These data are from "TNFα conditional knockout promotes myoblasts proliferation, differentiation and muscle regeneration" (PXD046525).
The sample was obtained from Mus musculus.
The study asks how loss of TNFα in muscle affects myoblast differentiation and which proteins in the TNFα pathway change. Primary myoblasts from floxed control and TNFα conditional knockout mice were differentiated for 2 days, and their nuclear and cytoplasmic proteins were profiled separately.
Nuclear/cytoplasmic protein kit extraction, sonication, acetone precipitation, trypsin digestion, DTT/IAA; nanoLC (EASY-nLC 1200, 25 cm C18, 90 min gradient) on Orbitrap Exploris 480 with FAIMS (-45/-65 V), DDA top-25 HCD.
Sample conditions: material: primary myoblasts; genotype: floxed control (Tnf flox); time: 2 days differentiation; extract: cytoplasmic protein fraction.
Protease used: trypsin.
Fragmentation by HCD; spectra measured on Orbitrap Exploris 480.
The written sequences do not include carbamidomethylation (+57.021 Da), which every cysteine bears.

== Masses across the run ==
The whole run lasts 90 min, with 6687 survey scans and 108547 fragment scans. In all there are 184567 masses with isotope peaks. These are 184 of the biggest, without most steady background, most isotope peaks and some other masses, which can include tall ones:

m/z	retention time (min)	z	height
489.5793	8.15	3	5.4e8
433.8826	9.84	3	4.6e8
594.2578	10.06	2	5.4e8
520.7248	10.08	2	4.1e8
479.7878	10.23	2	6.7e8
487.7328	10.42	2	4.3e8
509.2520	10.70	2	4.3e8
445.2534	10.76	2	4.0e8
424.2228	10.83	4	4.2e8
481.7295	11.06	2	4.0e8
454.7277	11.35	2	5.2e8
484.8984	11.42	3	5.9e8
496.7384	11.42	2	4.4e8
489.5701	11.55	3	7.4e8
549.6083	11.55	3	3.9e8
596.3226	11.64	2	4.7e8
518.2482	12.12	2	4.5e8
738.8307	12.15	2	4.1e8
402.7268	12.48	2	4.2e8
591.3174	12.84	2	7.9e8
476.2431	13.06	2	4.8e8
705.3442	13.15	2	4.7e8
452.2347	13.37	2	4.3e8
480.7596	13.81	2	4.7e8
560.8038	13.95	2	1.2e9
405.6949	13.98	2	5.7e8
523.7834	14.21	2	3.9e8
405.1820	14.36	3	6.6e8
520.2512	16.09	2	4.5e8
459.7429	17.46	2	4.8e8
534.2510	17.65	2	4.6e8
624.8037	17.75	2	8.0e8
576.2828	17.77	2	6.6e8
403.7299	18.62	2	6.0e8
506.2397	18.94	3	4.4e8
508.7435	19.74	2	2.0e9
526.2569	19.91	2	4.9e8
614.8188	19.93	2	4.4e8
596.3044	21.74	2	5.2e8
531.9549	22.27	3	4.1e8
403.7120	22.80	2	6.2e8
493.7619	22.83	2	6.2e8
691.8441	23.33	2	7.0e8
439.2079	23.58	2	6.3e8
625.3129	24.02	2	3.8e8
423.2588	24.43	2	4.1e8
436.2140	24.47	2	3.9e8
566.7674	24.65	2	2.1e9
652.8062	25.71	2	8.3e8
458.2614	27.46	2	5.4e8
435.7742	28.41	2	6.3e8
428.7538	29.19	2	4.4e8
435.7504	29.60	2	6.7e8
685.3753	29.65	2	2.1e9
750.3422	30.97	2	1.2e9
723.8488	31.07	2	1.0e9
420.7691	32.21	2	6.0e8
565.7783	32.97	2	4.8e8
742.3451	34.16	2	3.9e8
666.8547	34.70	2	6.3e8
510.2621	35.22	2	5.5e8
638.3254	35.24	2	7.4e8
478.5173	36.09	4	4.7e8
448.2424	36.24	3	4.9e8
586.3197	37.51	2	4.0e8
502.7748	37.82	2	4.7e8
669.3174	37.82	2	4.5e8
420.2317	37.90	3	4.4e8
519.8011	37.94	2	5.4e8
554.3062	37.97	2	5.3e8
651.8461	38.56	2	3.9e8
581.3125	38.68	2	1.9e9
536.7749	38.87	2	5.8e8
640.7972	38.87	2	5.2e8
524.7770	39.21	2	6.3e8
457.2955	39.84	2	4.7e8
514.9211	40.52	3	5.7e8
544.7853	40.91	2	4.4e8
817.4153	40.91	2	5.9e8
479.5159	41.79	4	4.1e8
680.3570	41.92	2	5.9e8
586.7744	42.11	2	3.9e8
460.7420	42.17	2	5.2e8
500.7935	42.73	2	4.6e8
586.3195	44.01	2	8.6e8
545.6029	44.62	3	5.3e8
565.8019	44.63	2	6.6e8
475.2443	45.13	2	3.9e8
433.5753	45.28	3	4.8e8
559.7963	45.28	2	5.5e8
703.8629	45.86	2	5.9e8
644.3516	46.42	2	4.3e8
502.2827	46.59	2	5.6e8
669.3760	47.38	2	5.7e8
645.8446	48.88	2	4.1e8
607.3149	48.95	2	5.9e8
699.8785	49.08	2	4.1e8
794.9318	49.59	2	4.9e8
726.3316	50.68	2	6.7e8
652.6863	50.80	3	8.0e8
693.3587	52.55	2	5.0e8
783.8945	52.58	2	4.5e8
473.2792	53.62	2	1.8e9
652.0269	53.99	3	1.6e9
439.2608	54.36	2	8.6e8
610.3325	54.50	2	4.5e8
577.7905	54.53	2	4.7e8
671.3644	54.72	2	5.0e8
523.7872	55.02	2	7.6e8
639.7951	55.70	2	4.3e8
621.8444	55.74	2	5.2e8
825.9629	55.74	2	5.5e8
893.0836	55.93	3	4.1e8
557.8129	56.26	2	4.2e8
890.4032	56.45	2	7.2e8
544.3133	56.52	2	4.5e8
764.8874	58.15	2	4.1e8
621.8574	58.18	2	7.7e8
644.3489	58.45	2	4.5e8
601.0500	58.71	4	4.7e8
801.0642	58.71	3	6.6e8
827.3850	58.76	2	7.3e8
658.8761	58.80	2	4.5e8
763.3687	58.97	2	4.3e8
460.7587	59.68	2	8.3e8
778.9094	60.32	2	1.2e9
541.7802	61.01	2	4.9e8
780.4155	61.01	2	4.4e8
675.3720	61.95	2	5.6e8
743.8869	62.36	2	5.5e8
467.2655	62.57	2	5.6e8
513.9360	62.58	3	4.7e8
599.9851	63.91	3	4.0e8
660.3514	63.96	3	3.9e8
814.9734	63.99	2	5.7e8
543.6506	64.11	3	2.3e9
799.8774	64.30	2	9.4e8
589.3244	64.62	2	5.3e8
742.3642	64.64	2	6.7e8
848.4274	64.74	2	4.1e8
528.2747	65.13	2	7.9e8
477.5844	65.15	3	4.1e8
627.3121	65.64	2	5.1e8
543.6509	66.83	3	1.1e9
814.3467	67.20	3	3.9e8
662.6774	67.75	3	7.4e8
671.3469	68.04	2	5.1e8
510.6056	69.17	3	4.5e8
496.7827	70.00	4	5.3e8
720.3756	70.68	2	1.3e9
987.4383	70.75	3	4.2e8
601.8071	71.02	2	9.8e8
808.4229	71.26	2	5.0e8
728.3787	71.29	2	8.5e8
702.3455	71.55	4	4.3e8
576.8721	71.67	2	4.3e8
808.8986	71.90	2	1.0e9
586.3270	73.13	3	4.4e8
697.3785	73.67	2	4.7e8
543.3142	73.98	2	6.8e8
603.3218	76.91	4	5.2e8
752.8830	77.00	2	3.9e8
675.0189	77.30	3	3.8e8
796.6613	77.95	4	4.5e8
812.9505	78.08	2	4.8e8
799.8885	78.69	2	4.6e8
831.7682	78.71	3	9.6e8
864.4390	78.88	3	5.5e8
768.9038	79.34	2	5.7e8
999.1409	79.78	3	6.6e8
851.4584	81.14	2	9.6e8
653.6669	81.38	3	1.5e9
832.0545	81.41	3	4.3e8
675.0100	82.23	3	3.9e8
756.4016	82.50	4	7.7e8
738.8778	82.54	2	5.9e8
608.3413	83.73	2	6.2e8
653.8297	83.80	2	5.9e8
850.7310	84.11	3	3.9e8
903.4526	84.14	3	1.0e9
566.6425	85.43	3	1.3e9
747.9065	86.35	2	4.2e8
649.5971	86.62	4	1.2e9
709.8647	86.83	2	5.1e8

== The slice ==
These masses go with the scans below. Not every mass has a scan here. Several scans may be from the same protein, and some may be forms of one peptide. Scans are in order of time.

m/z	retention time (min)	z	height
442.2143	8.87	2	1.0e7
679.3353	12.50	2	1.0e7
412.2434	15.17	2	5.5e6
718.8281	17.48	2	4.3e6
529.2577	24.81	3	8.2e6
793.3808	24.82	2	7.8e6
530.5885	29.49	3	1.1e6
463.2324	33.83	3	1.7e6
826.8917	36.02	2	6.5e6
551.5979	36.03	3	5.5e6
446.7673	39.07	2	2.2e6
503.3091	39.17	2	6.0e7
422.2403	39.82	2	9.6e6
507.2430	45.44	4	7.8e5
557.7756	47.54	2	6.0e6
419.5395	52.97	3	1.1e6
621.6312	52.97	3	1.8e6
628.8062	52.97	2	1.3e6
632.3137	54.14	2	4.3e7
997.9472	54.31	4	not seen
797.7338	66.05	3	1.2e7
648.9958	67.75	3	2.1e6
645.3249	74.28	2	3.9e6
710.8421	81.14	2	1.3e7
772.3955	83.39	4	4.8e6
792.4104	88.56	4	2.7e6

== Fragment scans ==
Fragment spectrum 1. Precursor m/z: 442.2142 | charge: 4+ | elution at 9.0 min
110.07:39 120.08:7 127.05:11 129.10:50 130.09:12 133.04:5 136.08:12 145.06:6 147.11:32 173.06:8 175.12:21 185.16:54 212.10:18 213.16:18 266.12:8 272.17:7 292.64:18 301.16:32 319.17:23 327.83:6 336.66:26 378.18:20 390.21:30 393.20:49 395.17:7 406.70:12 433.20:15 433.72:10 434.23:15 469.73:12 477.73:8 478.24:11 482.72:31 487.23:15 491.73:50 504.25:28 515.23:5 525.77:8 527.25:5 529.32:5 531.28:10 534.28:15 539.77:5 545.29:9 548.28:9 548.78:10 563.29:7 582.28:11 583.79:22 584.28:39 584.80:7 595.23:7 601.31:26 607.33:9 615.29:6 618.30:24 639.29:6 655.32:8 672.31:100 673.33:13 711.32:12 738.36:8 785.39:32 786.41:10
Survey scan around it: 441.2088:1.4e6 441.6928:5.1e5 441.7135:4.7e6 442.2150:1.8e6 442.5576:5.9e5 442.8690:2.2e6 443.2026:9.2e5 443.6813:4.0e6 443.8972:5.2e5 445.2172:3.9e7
Ranking:
- GASVEPEAAAALGDHQSR	very likely, 85%
From: Nebulin-related-anchoring protein (Nrap, Q80XB4)
Fragment annotation:
imm H	110.07
y3	390.21
y10-H2O++	504.25
y1	175.12
y7++	406.70
y11++	548.78
y9++	477.73
y11-H2O++	539.77

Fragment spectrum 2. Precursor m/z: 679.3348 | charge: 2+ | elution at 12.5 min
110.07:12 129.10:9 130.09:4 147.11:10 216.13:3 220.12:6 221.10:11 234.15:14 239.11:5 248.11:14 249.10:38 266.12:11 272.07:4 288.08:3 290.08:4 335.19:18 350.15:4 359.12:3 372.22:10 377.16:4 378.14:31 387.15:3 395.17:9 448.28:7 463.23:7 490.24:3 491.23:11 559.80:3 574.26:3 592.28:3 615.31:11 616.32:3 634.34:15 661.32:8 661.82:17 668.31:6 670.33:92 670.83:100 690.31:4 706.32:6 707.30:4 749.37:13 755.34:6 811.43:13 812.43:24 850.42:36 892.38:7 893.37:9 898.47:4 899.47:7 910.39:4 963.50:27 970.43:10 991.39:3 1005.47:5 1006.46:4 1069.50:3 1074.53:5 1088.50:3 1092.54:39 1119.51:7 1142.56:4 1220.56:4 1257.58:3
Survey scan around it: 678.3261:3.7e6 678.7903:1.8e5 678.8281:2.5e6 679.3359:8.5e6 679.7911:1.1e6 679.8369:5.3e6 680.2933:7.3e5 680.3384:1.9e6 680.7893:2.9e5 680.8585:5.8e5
Ranking:
- QHEITDGEITSK	near certain, 99%
From: Sarcalumenin (Srl, Q7TQ48)
Fragment annotation:
prec-NH3++	670.83
prec-H2O++	670.33
y10	1092.54
b2-NH3	249.10
y8	850.42
b3-NH3	378.14
y9	963.50
y3	335.19
y6	634.34
b2-H2O	248.11
y2	234.15
y7	749.37
imm H	110.07
y11++	615.31
b4-NH3	491.23
b2	266.12
y1	147.11
b8-NH3	893.37
b3	395.17
y1-H2O	129.10
b8-H2O	892.38
y4	448.28
b6-H2O	706.32
y10-H2O	1074.53
b9-H2O	1005.47
b6-NH3	707.30
b3-H2O	377.16
b8	910.39
y1-NH3	130.09
y2-H2O	216.13
b4-H2O	490.24
b5-NH3	592.28

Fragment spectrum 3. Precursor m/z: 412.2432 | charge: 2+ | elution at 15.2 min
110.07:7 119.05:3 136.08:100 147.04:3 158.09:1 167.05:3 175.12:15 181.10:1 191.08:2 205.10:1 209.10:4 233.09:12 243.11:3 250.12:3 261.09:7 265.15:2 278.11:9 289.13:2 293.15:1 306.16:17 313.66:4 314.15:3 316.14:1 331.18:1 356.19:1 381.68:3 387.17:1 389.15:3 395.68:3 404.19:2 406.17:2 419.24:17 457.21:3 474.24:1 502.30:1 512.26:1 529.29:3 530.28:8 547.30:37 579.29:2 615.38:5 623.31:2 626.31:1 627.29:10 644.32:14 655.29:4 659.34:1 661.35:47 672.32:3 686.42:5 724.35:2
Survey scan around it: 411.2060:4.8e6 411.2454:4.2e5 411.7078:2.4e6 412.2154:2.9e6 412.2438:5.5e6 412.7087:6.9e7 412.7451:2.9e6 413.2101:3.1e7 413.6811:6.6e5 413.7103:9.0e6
Ranking:
- HALLVDR	likely, 70%
From: Sarcalumenin (Srl, Q7TQ48), if the peptide is right
Fragment annotation:
y1	175.12
imm H	110.07
y6	686.42
y5	615.38
b2	209.10
y1-NH3	158.09
y4	502.30

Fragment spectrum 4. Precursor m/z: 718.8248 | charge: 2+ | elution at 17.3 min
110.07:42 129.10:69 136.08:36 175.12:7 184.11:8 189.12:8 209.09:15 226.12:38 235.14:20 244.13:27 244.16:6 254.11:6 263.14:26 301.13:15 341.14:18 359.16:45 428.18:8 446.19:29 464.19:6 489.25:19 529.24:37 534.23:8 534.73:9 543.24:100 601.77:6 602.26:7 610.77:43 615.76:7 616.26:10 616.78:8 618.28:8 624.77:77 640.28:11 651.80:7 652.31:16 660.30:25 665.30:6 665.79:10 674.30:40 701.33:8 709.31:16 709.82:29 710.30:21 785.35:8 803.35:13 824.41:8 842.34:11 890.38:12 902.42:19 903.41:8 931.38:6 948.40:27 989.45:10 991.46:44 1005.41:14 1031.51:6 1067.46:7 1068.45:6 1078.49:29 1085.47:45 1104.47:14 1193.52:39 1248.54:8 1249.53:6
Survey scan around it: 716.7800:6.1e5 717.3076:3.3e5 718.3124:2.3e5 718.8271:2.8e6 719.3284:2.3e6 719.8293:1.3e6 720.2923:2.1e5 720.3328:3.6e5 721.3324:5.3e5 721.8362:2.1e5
Ranking:
- DKDSPNQYHYVA	near certain, 99%
From: Cullin-4A (Cul4a, Q3TCH7)
Fragment annotation:
b5	543.24
b10++	624.77
b3	359.16
b9	1085.47
y8	991.46
imm H	110.07
b11++	674.30
y10	1193.52
b2-H2O	226.12
imm Y	136.08
y9	1078.49
prec-H2O++	709.82
b4	446.19
b8	948.40
b2	244.13
int(YV)	263.14
prec-NH3++	710.30
int(YV-CO)	235.14
y4	489.25
b3-H2O	341.14
y5	652.31
int(YH)	301.13
int(PNQYHY)	803.35
int(PNQYH)	640.28
b10-NH3++	616.26
b11-NH3++	665.79
b9-NH3++	534.73
b4-H2O	428.18
y2	189.12
b10	1248.54
b7	785.35
b9-H2O++	534.23
b10-H2O++	615.76
b9-H2O	1067.46
b11-H2O++	665.30
b8-NH3	931.38
b9-NH3	1068.45
int(YHY)	464.19

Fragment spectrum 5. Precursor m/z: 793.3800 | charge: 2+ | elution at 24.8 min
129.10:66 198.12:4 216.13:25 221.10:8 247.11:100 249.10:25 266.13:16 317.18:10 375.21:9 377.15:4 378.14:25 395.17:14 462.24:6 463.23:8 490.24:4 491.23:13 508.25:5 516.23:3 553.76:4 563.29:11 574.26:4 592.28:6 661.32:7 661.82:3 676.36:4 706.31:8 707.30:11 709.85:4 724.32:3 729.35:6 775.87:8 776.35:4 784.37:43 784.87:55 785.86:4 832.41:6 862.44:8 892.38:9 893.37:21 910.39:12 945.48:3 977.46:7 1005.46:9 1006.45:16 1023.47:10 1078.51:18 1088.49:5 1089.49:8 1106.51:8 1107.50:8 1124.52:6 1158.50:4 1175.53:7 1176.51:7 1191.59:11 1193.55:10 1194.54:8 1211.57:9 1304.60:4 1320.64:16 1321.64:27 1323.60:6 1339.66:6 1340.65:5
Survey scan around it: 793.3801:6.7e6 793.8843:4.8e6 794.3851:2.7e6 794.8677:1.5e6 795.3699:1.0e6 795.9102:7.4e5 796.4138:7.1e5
Compared with scan 2, this peptide measures about 228.09 Da heavier. Shared peaks include that scan's b2, b3 and b8. Moved by the same mass: that scan's y1 to 375.21 (y3 here), y2 to 462.24 (y4 here), y3 to 563.29 (y5 here), y4 to 676.36 (y6 here), y6 to 862.44 (y8 here).
Ranking:
- QHEITDGEITSKPM	near certain, 99%
From: Sarcalumenin (Srl, Q7TQ48)
Fragment annotation:
y2	247.11
prec-NH3++	784.87
prec-H2O++	784.37
b12-H2O	1321.64
int(SK)	216.13
b3-NH3	378.14
b2-NH3	249.10
b8-NH3	893.37
y10	1078.51
y12	1320.64
b2	266.13
b9-NH3	1006.45
b3	395.17
b4-NH3	491.23
b8	910.39
y11	1191.59
y5	563.29
b6-NH3	707.30
b9	1023.47
b11-H2O	1193.55
int(TSK)	317.18
b8-H2O	892.38
b9-H2O	1005.46
b11	1211.57
y3	375.21
b10-H2O	1106.51
b6-H2O	706.31
b10-NH3	1107.50
y8	862.44
b11-NH3	1194.54
y9	977.46
b12-H2O++	661.32
b12	1339.66
b10	1124.52
y4	462.24
y13++	729.35
b5-NH3	592.28
b4	508.25
b3-H2O	377.15
b13-H2O++	709.85
y6	676.36
b10-H2O++	553.76
int(SK-H2O)	198.12
b4-H2O	490.24
b12-NH3++	661.82
b6	724.32

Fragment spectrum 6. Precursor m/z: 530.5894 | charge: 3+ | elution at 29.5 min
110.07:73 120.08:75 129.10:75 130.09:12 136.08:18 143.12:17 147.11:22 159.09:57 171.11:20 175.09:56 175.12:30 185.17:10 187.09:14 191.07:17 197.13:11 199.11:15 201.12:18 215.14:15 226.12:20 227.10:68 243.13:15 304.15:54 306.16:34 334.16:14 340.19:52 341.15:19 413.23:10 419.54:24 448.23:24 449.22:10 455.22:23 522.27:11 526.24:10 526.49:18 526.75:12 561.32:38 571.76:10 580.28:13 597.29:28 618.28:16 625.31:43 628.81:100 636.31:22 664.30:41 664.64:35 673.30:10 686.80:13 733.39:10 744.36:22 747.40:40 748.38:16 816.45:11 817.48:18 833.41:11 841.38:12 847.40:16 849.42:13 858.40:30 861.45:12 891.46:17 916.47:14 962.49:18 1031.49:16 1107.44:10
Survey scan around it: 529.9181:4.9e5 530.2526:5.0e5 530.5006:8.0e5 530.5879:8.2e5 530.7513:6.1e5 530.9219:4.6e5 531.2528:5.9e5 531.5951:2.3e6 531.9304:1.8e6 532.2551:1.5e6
Ranking:
- FWPQDYKPDTHR	near certain, 99%
From: Sarcalumenin (Srl, Q7TQ48)
Fragment annotation:
y10++	628.81
imm F	120.08
imm H	110.07
imm W	159.09
y5-H2O++	304.15
y5	625.31
a2	306.16
y1	175.12
y10+++	419.54
int(PQD)	341.15
imm Y	136.08
y8	1031.49
y7	916.47
b2	334.16
y9++	580.28
y9-NH3++	571.76
y3	413.23

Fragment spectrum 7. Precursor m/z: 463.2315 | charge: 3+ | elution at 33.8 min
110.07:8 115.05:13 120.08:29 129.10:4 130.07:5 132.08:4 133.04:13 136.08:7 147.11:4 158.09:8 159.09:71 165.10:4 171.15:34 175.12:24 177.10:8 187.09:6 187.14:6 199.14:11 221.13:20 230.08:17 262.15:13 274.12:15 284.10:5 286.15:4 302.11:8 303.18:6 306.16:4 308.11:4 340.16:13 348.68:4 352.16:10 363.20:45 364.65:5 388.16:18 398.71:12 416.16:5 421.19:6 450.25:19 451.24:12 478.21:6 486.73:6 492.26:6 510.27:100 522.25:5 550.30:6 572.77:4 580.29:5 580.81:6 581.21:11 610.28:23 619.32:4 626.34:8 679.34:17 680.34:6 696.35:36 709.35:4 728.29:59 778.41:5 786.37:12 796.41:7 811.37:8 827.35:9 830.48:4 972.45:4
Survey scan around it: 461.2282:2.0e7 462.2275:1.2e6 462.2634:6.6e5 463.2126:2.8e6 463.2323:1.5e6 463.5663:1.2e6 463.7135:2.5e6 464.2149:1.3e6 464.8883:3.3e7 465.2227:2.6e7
Ranking:
- VDHVVEVCFQR	near certain, 99%
From: Cullin-4A (Cul4a, Q3TCH7)
Fragment annotation:
imm F	120.08
y1	175.12
y4	610.28
y3	450.25
b6	679.34
imm C(cam)	133.04
b4	451.24
b3	352.16
imm H	110.07
y1-NH3	158.09
b5	550.30
y2	303.18
b7	778.41
y2-NH3	286.15
y5	709.35

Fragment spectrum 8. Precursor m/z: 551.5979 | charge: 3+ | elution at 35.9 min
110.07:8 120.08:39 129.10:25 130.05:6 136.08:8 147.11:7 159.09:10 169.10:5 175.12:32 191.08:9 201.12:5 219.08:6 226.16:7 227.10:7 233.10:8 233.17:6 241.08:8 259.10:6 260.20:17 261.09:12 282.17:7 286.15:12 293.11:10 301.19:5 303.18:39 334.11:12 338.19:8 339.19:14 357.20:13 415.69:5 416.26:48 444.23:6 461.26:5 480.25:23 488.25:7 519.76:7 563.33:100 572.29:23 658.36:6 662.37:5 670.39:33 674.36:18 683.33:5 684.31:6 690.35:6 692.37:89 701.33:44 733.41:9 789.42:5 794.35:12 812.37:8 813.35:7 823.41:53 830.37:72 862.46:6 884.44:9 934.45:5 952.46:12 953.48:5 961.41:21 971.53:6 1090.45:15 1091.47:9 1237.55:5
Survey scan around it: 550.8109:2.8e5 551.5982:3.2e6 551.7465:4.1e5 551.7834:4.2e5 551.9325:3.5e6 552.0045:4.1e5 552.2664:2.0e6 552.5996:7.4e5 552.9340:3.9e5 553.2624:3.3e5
Ranking:
- KPMSQEEMEFIQR	near certain, 99%
From: Alpha-ketoglutarate dehydrogenase component 4 (Kgd4, Q9CQX8)
Fragment annotation:
y4	563.33
y5	692.37
b7	830.37
y6	823.41
y3	416.26
b6	701.33
imm F	120.08
y2	303.18
y1	175.12
b5	572.29
b8	961.41
y5-H2O	674.36
b9	1090.45
b3-H2O	339.19
b3	357.20
int(EM)	261.09
y2-NH3	286.15
y7	952.46
int(MS-CO)	191.08
int(EE-H2O)	241.08
b7-H2O	812.37
int(EM-CO)	233.10
b7-NH3	813.35
y4++	282.17
b2	226.16
int(EE)	259.10
b6-NH3	684.31
int(MS)	219.08
b4	444.23
y7-H2O	934.45
b7++	415.69

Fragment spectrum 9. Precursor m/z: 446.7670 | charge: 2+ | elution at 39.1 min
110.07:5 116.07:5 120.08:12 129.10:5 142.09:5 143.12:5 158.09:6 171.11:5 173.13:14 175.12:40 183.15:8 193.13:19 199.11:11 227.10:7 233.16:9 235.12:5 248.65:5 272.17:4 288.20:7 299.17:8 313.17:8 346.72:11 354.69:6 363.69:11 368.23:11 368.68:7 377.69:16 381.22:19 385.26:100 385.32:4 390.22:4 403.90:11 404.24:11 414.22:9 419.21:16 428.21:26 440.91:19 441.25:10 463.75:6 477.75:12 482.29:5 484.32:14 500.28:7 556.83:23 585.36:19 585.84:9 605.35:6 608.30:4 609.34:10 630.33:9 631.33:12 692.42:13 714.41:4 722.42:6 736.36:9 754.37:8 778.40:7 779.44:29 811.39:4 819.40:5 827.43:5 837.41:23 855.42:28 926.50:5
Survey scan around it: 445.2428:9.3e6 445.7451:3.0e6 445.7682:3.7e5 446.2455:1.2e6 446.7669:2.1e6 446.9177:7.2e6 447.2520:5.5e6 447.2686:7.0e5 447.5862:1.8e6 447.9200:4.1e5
Ranking:
- IGIEVPHK	toss-up, 55%
From: Sarcalumenin (Srl, Q7TQ48), if the peptide is right
Fragment annotation:
y7	779.44
y3	381.22
y5	609.34
y6	722.42
b2	171.11
a2	143.12
imm H	110.07
y1-H2O	129.10
y7++	390.22

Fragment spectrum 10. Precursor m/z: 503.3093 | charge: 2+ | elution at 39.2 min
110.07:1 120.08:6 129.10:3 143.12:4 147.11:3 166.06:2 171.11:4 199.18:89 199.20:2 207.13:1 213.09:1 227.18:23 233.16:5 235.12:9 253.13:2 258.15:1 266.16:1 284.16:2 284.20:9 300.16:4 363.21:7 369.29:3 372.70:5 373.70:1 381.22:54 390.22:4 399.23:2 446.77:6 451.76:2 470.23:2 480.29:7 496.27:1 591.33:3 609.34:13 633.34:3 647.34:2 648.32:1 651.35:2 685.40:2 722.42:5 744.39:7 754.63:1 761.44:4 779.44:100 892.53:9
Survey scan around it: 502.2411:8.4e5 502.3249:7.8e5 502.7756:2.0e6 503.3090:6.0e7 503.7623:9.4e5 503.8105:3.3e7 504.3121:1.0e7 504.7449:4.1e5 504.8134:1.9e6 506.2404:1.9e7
Ranking:
- LIGIEVPHK	near certain, 99%
From: Sarcalumenin (Srl, Q7TQ48)
Fragment annotation:
y7	779.44
a2	199.18
y3	381.22
b2	227.18
y5	609.34
int(PH)	235.12
y8	892.53
y4	480.29
y3-H2O	363.21
y8++	446.77
y6	722.42
y7++	390.22
int(IG-CO)	143.12
y7-H2O	761.44
int(GIE)	300.16
int(IG)	171.11
y1	147.11
y1-H2O	129.10
y5-H2O	591.33
int(GIEV)	399.23
y2-H2O	266.16
int(PH-CO)	207.13
imm H	110.07

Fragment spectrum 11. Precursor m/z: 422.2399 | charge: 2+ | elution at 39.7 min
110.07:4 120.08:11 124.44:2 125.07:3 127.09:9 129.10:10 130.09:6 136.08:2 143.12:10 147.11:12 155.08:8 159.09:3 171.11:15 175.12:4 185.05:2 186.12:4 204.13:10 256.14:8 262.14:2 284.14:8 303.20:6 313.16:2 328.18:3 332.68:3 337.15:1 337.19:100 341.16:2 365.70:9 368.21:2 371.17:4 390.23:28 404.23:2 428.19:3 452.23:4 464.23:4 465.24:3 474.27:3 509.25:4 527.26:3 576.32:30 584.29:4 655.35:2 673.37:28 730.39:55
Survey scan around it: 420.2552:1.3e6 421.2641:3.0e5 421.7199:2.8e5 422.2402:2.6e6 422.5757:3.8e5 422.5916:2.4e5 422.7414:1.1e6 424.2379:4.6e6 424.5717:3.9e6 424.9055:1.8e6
Ranking:
- LGPWSVGK	near certain, 99%
From: Sarcalumenin (Srl, Q7TQ48)
Fragment annotation:
y6++	337.19
y7	730.39
y5	576.32
y4	390.23
y6	673.37
b2	171.11
y1	147.11
y1-H2O	129.10
y2	204.13
a2	143.12
int(GP-CO)	127.09
y7++	365.70
int(PW)	284.14
int(PW-CO)	256.14
int(GP)	155.08
y1-NH3	130.09
y3	303.20
y2-H2O	186.12
int(PWS)	371.17
int(GPWS)	428.19
y6-H2O++	328.18
int(PWSVG)	527.26
imm W	159.09

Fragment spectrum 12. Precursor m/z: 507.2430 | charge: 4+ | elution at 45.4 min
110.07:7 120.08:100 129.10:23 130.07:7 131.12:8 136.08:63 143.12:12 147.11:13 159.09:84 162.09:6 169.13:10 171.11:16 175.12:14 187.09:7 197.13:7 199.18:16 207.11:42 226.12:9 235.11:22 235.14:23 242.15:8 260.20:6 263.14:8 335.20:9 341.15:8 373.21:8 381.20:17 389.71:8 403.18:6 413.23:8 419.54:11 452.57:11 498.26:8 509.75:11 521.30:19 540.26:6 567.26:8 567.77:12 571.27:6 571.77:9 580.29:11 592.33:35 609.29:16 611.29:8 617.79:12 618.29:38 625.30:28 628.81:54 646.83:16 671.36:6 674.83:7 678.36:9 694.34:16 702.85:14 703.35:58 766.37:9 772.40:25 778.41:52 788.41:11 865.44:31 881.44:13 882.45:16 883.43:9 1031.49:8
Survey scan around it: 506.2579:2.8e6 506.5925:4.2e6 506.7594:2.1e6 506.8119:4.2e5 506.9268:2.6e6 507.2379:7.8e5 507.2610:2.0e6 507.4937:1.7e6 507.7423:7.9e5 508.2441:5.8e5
Relative to scan 6, this peptide measures about 436.20 Da heavier. The peaks in common include that scan's y1, y3, y5, y8, y10++ and y10+++.
Ranking:
- YVSSFWPQDYKPDTHR	likely, 75%
From: Sarcalumenin (Srl, Q7TQ48), if the peptide is right
Fragment annotation:
imm F	120.08
imm W	159.09
imm Y	136.08
y10++	628.81
y3++	207.11
y5	625.30
a2	235.14
int(SF)	235.11
y1	175.12
y10+++	419.54
int(PQ)	226.12
y9-NH3++	571.77
int(PQD)	341.15
b2	263.14
y8	1031.49
y3	413.23
imm H	110.07
y9-H2O++	571.27

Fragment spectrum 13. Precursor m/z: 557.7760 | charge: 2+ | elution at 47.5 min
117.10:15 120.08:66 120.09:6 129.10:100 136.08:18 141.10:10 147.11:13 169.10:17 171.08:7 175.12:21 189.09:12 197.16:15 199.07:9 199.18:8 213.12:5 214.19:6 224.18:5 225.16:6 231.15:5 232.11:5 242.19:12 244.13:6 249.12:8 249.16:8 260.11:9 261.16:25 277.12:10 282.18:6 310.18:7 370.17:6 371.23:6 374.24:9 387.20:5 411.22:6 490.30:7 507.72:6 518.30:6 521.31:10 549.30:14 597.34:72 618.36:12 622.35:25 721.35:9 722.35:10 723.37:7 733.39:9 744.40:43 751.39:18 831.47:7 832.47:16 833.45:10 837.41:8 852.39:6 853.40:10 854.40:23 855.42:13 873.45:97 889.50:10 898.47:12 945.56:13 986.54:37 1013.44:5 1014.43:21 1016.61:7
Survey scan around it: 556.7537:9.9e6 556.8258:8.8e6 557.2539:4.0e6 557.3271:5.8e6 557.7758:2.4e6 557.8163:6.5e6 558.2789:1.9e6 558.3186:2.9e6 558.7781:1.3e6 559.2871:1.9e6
Ranking:
- ESFETFINK	near certain, 99%
From: Cullin-4A (Cul4a, Q3TCH7)
Fragment annotation:
y1-H2O	129.10
imm F	120.08
y2	261.16
y5	622.35
b7	854.40
y6	751.39
y1	147.11
a2	189.09
y7	898.47
y4	521.31
b2-H2O	199.07
y3	374.24
y6-H2O	733.39
y2-NH3	244.13
Likely also present: KIEFPLPDR (2+, m/z 557.82): y1 175.12, b2 242.19, b3 371.23, y3 387.20, b4 518.30, y5 597.34, y6 744.40, y7 873.45, y8 986.54

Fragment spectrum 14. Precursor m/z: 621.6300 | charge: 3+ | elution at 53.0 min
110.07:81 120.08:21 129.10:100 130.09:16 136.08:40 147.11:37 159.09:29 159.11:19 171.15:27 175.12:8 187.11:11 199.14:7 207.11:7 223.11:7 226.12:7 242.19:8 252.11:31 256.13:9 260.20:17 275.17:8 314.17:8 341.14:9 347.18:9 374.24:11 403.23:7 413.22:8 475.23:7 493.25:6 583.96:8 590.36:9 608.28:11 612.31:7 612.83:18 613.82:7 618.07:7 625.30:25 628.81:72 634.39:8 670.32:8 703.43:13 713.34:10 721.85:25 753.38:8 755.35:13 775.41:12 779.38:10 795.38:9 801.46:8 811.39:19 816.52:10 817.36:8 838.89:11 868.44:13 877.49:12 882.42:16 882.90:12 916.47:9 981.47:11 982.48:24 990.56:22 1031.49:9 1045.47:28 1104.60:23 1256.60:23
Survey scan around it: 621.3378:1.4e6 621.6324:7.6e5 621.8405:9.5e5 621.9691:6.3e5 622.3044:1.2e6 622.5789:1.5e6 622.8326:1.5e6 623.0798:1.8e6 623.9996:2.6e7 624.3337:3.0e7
Relative to scan 6, this peptide measures about 273.12 Da heavier. The peaks in common include scan 6's y1, y3, y5, y7, y8 and y10++.
Ranking:
- VSSFWPQDYKPDTHR	very likely, 90%
From: Sarcalumenin (Srl, Q7TQ48)
Fragment annotation:
imm H	110.07
y10++	628.81
imm Y	136.08
imm W	159.09
y11++	721.85
y5	625.30
y10	1256.60
imm F	120.08
a2	159.11
y14++	882.42
y5-NH3	608.28
y13++	838.89
b2	187.11
y11-NH3++	713.34
b3-H2O	256.13
y8	1031.49
int(PQD)	341.14
y7	916.47
y12++	795.38
y1	175.12
y3	413.22
int(PQ)	226.12
y3++	207.11

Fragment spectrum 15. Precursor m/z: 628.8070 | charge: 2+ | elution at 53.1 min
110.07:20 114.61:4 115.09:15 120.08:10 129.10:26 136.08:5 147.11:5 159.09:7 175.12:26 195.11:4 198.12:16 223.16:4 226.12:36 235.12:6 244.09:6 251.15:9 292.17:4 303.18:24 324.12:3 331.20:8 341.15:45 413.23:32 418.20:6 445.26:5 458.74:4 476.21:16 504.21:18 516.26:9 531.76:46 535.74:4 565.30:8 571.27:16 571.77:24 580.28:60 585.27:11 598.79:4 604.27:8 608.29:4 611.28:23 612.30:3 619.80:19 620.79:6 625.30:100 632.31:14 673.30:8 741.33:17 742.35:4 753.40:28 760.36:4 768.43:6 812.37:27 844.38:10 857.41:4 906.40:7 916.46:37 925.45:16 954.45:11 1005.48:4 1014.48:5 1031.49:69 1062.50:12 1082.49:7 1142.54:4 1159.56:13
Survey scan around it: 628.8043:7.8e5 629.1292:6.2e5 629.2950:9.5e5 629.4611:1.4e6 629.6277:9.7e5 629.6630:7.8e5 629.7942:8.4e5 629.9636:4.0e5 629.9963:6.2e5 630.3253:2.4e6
Relative to scan 6, this peptide measures about 333.15 Da lighter. The peaks in common include scan 6's y1, y3, y5, y7, y8 and y9++.
Ranking:
- PQDYKPDTHR	near certain, 99%
From: Sarcalumenin (Srl, Q7TQ48)
Fragment annotation:
y5	625.30
y8	1031.49
y9++	580.28
b3	341.15
y7	916.46
b2	226.12
y3	413.23
y6	753.40
y1	175.12
y9-NH3++	571.77
imm H	110.07
prec-H2O++	619.80
b4	504.21
a2	198.12
a4	476.21
y9-H2O++	571.27
b5	632.31
y9	1159.56
b7	844.38
b9	1082.49
int(QD)	244.09
imm Y	136.08
int(YK)	292.17
y7++	458.74
b3-NH3	324.12

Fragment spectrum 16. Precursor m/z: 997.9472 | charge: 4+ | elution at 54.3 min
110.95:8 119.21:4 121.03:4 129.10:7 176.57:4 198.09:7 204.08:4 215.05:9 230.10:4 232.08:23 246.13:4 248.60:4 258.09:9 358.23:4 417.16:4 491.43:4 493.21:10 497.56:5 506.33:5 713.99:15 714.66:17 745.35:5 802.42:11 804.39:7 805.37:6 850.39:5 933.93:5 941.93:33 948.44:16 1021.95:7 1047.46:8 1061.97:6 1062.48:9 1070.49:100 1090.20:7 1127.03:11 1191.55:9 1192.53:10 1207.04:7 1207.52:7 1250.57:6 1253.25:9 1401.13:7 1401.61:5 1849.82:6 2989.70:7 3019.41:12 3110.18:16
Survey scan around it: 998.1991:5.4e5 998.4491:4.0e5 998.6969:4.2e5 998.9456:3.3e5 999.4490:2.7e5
Ranking:
- ACGQGTFKPQIGDESCLPCPANSHSNNIGSPVCLCR	very likely, 90%
From: Ephrin type-B receptor 4 (Ephb4, P54761)
Fragment annotation:
y19++	1070.49
y17++	941.93
b2	232.08
y8	948.44
y19+++	713.99
y20++	1127.03
b30+++	1062.48
y32+++	1191.55
y34+++	1253.25
int(PC)	258.09
y21++	1207.04
y18++	1021.95
y6	804.39
y25++	1401.13
y19-NH3++	1061.97
b17	1849.82
y22++	1250.57
b14++	745.35
b8	850.39
int(PC-CO)	230.10
b4	417.16
a2	204.08

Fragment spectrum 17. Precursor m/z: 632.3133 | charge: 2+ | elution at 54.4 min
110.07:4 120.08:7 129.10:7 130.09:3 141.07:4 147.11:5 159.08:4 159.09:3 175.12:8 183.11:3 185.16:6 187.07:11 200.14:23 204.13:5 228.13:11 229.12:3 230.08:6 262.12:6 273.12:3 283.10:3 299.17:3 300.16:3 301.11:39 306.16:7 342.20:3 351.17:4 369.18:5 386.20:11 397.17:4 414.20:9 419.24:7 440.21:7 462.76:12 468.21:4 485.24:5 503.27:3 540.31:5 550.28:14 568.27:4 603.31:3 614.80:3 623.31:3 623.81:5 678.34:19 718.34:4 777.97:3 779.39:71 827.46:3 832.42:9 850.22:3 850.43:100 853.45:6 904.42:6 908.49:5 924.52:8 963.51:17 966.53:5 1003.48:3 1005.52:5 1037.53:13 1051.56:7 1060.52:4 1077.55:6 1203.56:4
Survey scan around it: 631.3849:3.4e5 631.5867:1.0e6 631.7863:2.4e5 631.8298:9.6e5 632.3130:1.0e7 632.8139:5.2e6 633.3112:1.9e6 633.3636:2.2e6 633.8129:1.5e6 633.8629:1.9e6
Ranking:
- ADNLATQMLMR	near certain, 99%
From: Sarcalumenin (Srl, Q7TQ48)
Fragment annotation:
y7	850.43
y6	779.39
b3	301.11
int(NL-CO)	200.14
y5	678.34
y8	963.51
y4	550.28
b2	187.07
a4	386.20
int(NL)	228.13
y7-H2O	832.42
b4	414.20
y1	175.12
y3	419.24
y2	306.16
y9	1077.55
int(DN)	230.08
b5	485.24
y9-NH3	1060.52
b4-NH3	397.17
a2	159.08
b5-NH3	468.21
b6-H2O	568.27
b3-H2O	283.10
int(NLA)	299.17
a3	273.12
Likely also present: FNVWDVGGQDK (2+, m/z 632.80): y1 147.11, b2 262.12, y6 603.31, y7 718.34, y8 904.42, y9 1003.48

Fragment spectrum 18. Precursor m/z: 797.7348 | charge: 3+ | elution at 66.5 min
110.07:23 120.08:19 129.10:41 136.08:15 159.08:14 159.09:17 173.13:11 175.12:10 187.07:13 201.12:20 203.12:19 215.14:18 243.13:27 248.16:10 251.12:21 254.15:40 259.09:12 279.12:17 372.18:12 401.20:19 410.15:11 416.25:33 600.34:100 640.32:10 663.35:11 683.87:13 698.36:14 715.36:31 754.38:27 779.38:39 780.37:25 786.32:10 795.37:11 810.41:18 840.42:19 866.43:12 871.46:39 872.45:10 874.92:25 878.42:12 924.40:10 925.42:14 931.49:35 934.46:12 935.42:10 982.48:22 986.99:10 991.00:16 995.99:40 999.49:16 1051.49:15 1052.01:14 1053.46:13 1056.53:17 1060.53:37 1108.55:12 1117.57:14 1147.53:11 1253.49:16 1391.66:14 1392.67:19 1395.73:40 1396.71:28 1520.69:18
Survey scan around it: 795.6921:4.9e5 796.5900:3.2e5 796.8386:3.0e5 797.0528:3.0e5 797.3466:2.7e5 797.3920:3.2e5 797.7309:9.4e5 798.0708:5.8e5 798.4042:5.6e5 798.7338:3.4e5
Ranking:
- ASLEEIESHPWLQGVDPSPATK	near certain, 99%
From: SNF-related serine/threonine-protein kinase (Snrk, Q8VDU5)
Fragment annotation:
y6	600.34
y1-H2O	129.10
y13	1395.73
y18++	995.99
b3-H2O	254.15
y9	871.46
y19++	1060.53
y17++	931.49
y4	416.25
y7	715.36
b7-H2O	754.38
int(LE)	243.13
b14-H2O++	780.37
y16++	874.92
imm H	110.07
y10-NH3	982.48
int(SL)	201.12
b12	1392.67
b4	401.20
int(LE-CO)	215.14
y15++	810.41
imm W	159.09
y10	999.49
y19-H2O++	1051.49
y19-NH3++	1052.01
y13++	698.36
b2	159.08
y20-NH3++	1108.55
y16-NH3++	866.43
int(LEE)	372.18
int(EE)	259.09
int(SL-CO)	173.13
y18-H2O++	986.99
y2	248.16

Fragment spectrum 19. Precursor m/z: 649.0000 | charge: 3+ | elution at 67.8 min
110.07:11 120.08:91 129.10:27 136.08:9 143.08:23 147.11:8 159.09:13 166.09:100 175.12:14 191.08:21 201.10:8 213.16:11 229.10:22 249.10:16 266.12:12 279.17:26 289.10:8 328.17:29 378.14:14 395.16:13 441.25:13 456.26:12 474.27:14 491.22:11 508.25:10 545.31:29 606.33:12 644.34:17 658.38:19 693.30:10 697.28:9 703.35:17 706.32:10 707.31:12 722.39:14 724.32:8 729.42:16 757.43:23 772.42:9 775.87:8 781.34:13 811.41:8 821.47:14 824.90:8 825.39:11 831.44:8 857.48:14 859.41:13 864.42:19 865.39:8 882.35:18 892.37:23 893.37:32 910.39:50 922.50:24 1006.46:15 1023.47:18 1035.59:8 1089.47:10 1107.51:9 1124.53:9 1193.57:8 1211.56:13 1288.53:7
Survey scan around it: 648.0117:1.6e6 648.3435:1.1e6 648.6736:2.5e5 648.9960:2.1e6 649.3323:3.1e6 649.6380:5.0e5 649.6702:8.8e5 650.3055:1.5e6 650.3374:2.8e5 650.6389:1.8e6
Relative to scan 5, this peptide measures about 359.23 Da heavier. Shared peaks include scan 5's b2, b3, b4, b6, b8, b9, b10 and b11. Shifted by that mass: scan 5's y2 to 606.33 (y5 here), y4 to 821.47 (y7 here), y5 to 922.50 (y8 here), y6 to 1035.59 (y9 here).
Ranking:
- QHEITDGEITSKPMVLF	near certain, 99%
From: Sarcalumenin (Srl, Q7TQ48)
Fragment annotation:
y1	166.09
imm F	120.08
b8	910.39
b8-NH3	893.37
int(PMV)	328.17
y2	279.17
y8	922.50
b8-H2O	892.37
int(PM)	229.10
b9	1023.47
b2-NH3	249.10
b9-NH3	1006.46
y7	821.47
b3-NH3	378.14
b7	781.34
b3	395.16
int(PMVL)	441.25
b11	1211.56
b2	266.12
int(KPMV)	456.26
b6-NH3	707.31
y5	606.33
int(VL)	213.16
imm H	110.07
b4-NH3	491.22
b15-NH3++	825.39
b6-H2O	706.32
b4	508.25
b10	1124.53
b10-NH3	1107.51
b11-H2O	1193.57
y9	1035.59
b15-H2O++	824.90
b6	724.32
int(PM-CO)	201.10
b14-NH3++	775.87
y15-H2O++	831.44

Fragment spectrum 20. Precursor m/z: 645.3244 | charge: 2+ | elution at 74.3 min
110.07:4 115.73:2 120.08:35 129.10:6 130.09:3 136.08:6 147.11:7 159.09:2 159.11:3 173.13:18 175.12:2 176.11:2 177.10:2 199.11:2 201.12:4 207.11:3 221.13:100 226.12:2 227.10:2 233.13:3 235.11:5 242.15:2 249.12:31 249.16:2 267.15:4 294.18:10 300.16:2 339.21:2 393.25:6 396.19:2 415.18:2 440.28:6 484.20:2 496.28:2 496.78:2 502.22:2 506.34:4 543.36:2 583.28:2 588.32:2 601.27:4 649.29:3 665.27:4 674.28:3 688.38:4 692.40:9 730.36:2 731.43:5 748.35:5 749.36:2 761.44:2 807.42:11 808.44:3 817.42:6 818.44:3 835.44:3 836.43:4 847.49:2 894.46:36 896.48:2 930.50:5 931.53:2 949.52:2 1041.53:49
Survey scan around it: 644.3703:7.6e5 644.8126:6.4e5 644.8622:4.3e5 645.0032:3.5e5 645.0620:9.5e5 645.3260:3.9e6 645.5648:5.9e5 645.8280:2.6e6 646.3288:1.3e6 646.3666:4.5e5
Ranking:
- TFFSDGELVFK	near certain, 99%
From: Sarcalumenin (Srl, Q7TQ48)
Fragment annotation:
a2	221.13
y9	1041.53
y8	894.46
imm F	120.08
b2	249.12
y7	807.42
y2	294.18
y6	692.40
y1	147.11
y3	393.25
y1-H2O	129.10
int(FS)	235.11
y4	506.34
int(FS-CO)	207.11
y1-NH3	130.09
b3	396.19
int(DGEL)	415.18

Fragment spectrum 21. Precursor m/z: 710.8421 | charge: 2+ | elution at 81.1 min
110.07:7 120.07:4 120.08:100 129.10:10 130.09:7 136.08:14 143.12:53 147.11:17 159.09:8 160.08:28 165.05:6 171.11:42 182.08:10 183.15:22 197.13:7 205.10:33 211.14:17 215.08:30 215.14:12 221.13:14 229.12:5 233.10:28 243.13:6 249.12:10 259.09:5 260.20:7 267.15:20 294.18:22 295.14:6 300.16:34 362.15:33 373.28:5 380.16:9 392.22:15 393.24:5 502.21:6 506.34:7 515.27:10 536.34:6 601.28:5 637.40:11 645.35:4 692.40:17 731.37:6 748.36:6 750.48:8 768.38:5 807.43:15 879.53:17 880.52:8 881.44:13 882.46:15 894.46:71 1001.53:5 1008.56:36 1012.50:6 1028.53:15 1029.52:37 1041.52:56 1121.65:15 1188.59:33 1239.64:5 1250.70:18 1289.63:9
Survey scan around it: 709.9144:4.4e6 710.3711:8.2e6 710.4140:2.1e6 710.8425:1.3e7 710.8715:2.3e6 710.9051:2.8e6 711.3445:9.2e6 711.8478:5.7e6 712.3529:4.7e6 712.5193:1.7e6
Against scan 20, this peptide measures about 131.04 Da heavier. Recurring here: that scan's y1, y2, y3, y4, y6, y7, y8 and y9. Shifted by that mass: that scan's b2 to 380.16 (b3 here).
Ranking:
- MTFFSDGELVFK	very likely, 90%
From: Sarcalumenin (Srl, Q7TQ48)
Fragment annotation:
imm F	120.08
y8	894.46
y9	1041.52
int(GEL)	300.16
a2	205.10
y10	1188.59
b3-H2O	362.15
b2-H2O	215.08
b2	233.10
y2	294.18
int(FF-CO)	267.15
y1	147.11
y6	692.40
y7	807.43
int(TF-CO)	221.13
int(EL-CO)	215.14
y1-H2O	129.10
int(TF)	249.12
y11	1289.63
b3	380.16
y4	506.34
y1-NH3	130.09
int(FF)	295.14
int(EL)	243.13
y3	393.24

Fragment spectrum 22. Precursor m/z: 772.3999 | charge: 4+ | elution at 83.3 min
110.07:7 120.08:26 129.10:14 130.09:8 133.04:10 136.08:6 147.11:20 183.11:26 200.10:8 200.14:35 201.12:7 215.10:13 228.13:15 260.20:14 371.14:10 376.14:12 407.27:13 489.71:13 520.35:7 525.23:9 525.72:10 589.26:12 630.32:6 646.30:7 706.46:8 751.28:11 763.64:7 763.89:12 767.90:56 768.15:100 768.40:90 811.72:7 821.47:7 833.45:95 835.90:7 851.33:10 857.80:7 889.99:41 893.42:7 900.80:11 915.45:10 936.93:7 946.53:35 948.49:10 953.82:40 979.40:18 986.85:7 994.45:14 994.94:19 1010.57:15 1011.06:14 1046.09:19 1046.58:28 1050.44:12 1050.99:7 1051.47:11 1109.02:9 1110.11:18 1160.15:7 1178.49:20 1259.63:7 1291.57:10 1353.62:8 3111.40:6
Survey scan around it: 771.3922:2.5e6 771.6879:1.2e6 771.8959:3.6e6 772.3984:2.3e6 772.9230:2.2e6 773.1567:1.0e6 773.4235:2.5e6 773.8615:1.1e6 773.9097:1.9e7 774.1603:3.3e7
Ranking:
- QVCEDHVQAQILPFREDSLDSVLFLK	near certain, 99%
From: Cullin-4A (Cul4a, Q3TCH7)
Fragment annotation:
prec-NH3++++	768.15
y14++	833.45
prec-NH3++++ iso1	768.40
prec-H2O++++	767.90
y15++	889.99
y24+++	953.82
y16++	946.53
a2	200.14
int(SL-H2O)	183.11
imm F	120.08
b10-NH3	1178.49
y1	147.11
y18++	1046.09
b8-NH3	979.40
y19++	1110.11
y17++	1010.57
b2	228.13
y1-H2O	129.10
y2	260.20
y3	407.27
b8-H2O++	489.71
b9-NH3	1050.44
b6-H2O++	376.14
b10-H2O++	589.26
b6-H2O	751.28
b9-NH3++	525.72
b3-NH3	371.14
b11-NH3	1291.57
b7-NH3	851.33
imm C(cam)	133.04
b9-H2O++	525.23
y6	706.46
y1-NH3	130.09
int(QA)	200.10
int(SL)	201.12
y7	821.47
b11-NH3++	646.30
y25+++	986.85
imm H	110.07
y4	520.35

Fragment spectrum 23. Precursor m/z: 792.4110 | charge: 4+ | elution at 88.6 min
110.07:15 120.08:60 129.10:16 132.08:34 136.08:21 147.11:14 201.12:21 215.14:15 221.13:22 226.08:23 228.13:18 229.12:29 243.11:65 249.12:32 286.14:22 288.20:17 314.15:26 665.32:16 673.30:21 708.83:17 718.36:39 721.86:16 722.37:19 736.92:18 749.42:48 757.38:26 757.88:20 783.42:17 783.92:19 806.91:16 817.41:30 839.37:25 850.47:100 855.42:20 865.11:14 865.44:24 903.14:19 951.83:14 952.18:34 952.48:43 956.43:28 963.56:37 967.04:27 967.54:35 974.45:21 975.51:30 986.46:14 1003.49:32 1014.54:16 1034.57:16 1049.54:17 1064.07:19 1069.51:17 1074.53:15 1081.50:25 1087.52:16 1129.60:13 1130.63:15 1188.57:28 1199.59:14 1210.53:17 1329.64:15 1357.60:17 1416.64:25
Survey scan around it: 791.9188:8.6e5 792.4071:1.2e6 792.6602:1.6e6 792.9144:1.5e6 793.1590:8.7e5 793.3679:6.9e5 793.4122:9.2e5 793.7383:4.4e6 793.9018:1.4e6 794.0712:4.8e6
Ranking:
- NQAFLTGSHISVADLVAITELMHPVSAGCK	very likely, 90%
From: Glutathione S-transferase theta-3 (Gstt3, Q99L20)
Fragment annotation:
b2	243.11
imm F	120.08
y7	718.36
y28+++	975.51
y14++	757.38
b3	314.15
y25+++ iso1	865.44
b2-NH3	226.08
int(VAD)	286.14
y8	855.42
y13++ iso1	722.37
y22+++	783.42
y20++	1049.54
y1-H2O	129.10
y12++	665.32
y13++	721.86
y15++	806.91
imm H	110.07
y12	1329.64
y1	147.11
y9	986.46
y25+++	865.11
y27+++	951.83

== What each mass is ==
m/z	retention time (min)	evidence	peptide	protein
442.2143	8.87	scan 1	GASVEPEAAAALGDHQSR	Nrap
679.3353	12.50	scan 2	QHEITDGEITSK	Srl
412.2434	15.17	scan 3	HALLVDR (uncertain)	Srl, if the peptide is right
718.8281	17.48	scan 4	DKDSPNQYHYVA	Cul4a
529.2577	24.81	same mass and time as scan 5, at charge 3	QHEITDGEITSKPM	Srl
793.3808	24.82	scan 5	QHEITDGEITSKPM	Srl
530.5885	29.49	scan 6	FWPQDYKPDTHR	Srl
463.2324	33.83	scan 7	VDHVVEVCFQR	Cul4a
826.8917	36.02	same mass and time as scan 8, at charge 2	KPMSQEEMEFIQR	Kgd4
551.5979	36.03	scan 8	KPMSQEEMEFIQR	Kgd4
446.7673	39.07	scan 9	IGIEVPHK (uncertain)	Srl, if the peptide is right
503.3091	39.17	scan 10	LIGIEVPHK	Srl
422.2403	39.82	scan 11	LGPWSVGK	Srl
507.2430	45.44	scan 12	YVSSFWPQDYKPDTHR (uncertain)	Srl, if the peptide is right
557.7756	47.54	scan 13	ESFETFINK	Cul4a
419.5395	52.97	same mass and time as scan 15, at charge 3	PQDYKPDTHR	Srl
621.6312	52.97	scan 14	VSSFWPQDYKPDTHR	Srl
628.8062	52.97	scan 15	PQDYKPDTHR	Srl
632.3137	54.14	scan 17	ADNLATQMLMR	Srl
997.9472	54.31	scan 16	ACGQGTFKPQIGDESCLPCPANSHSNNIGSPVCLCR	Ephb4
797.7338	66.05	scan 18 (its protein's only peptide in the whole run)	ASLEEIESHPWLQGVDPSPATK	Snrk (rests on one peptide)
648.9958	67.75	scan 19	QHEITDGEITSKPMVLF	Srl
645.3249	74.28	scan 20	TFFSDGELVFK	Srl
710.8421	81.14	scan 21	MTFFSDGELVFK	Srl
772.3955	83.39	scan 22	QVCEDHVQAQILPFREDSLDSVLFLK	Cul4a
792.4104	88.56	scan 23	NQAFLTGSHISVADLVAITELMHPVSAGCK	Gstt3

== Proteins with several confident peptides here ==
- Scans 2, 5, 6, 10, 11, 14, 15, 17, 19, 20 and 21: 11 peptides of Sarcalumenin (Srl, Q7TQ48). These scans cover residues 81-105, 172-180, 256-266, 289-303 and 357-368 of its 472 residues. Scans 3, 9 and 12 may belong here too.
- Scans 4, 7, 13 and 22: 4 peptides of Cullin-4A (Cul4a, Q3TCH7). These scans cover residues 108-133, 372-382, 392-400 and 748-759 of its 759 residues.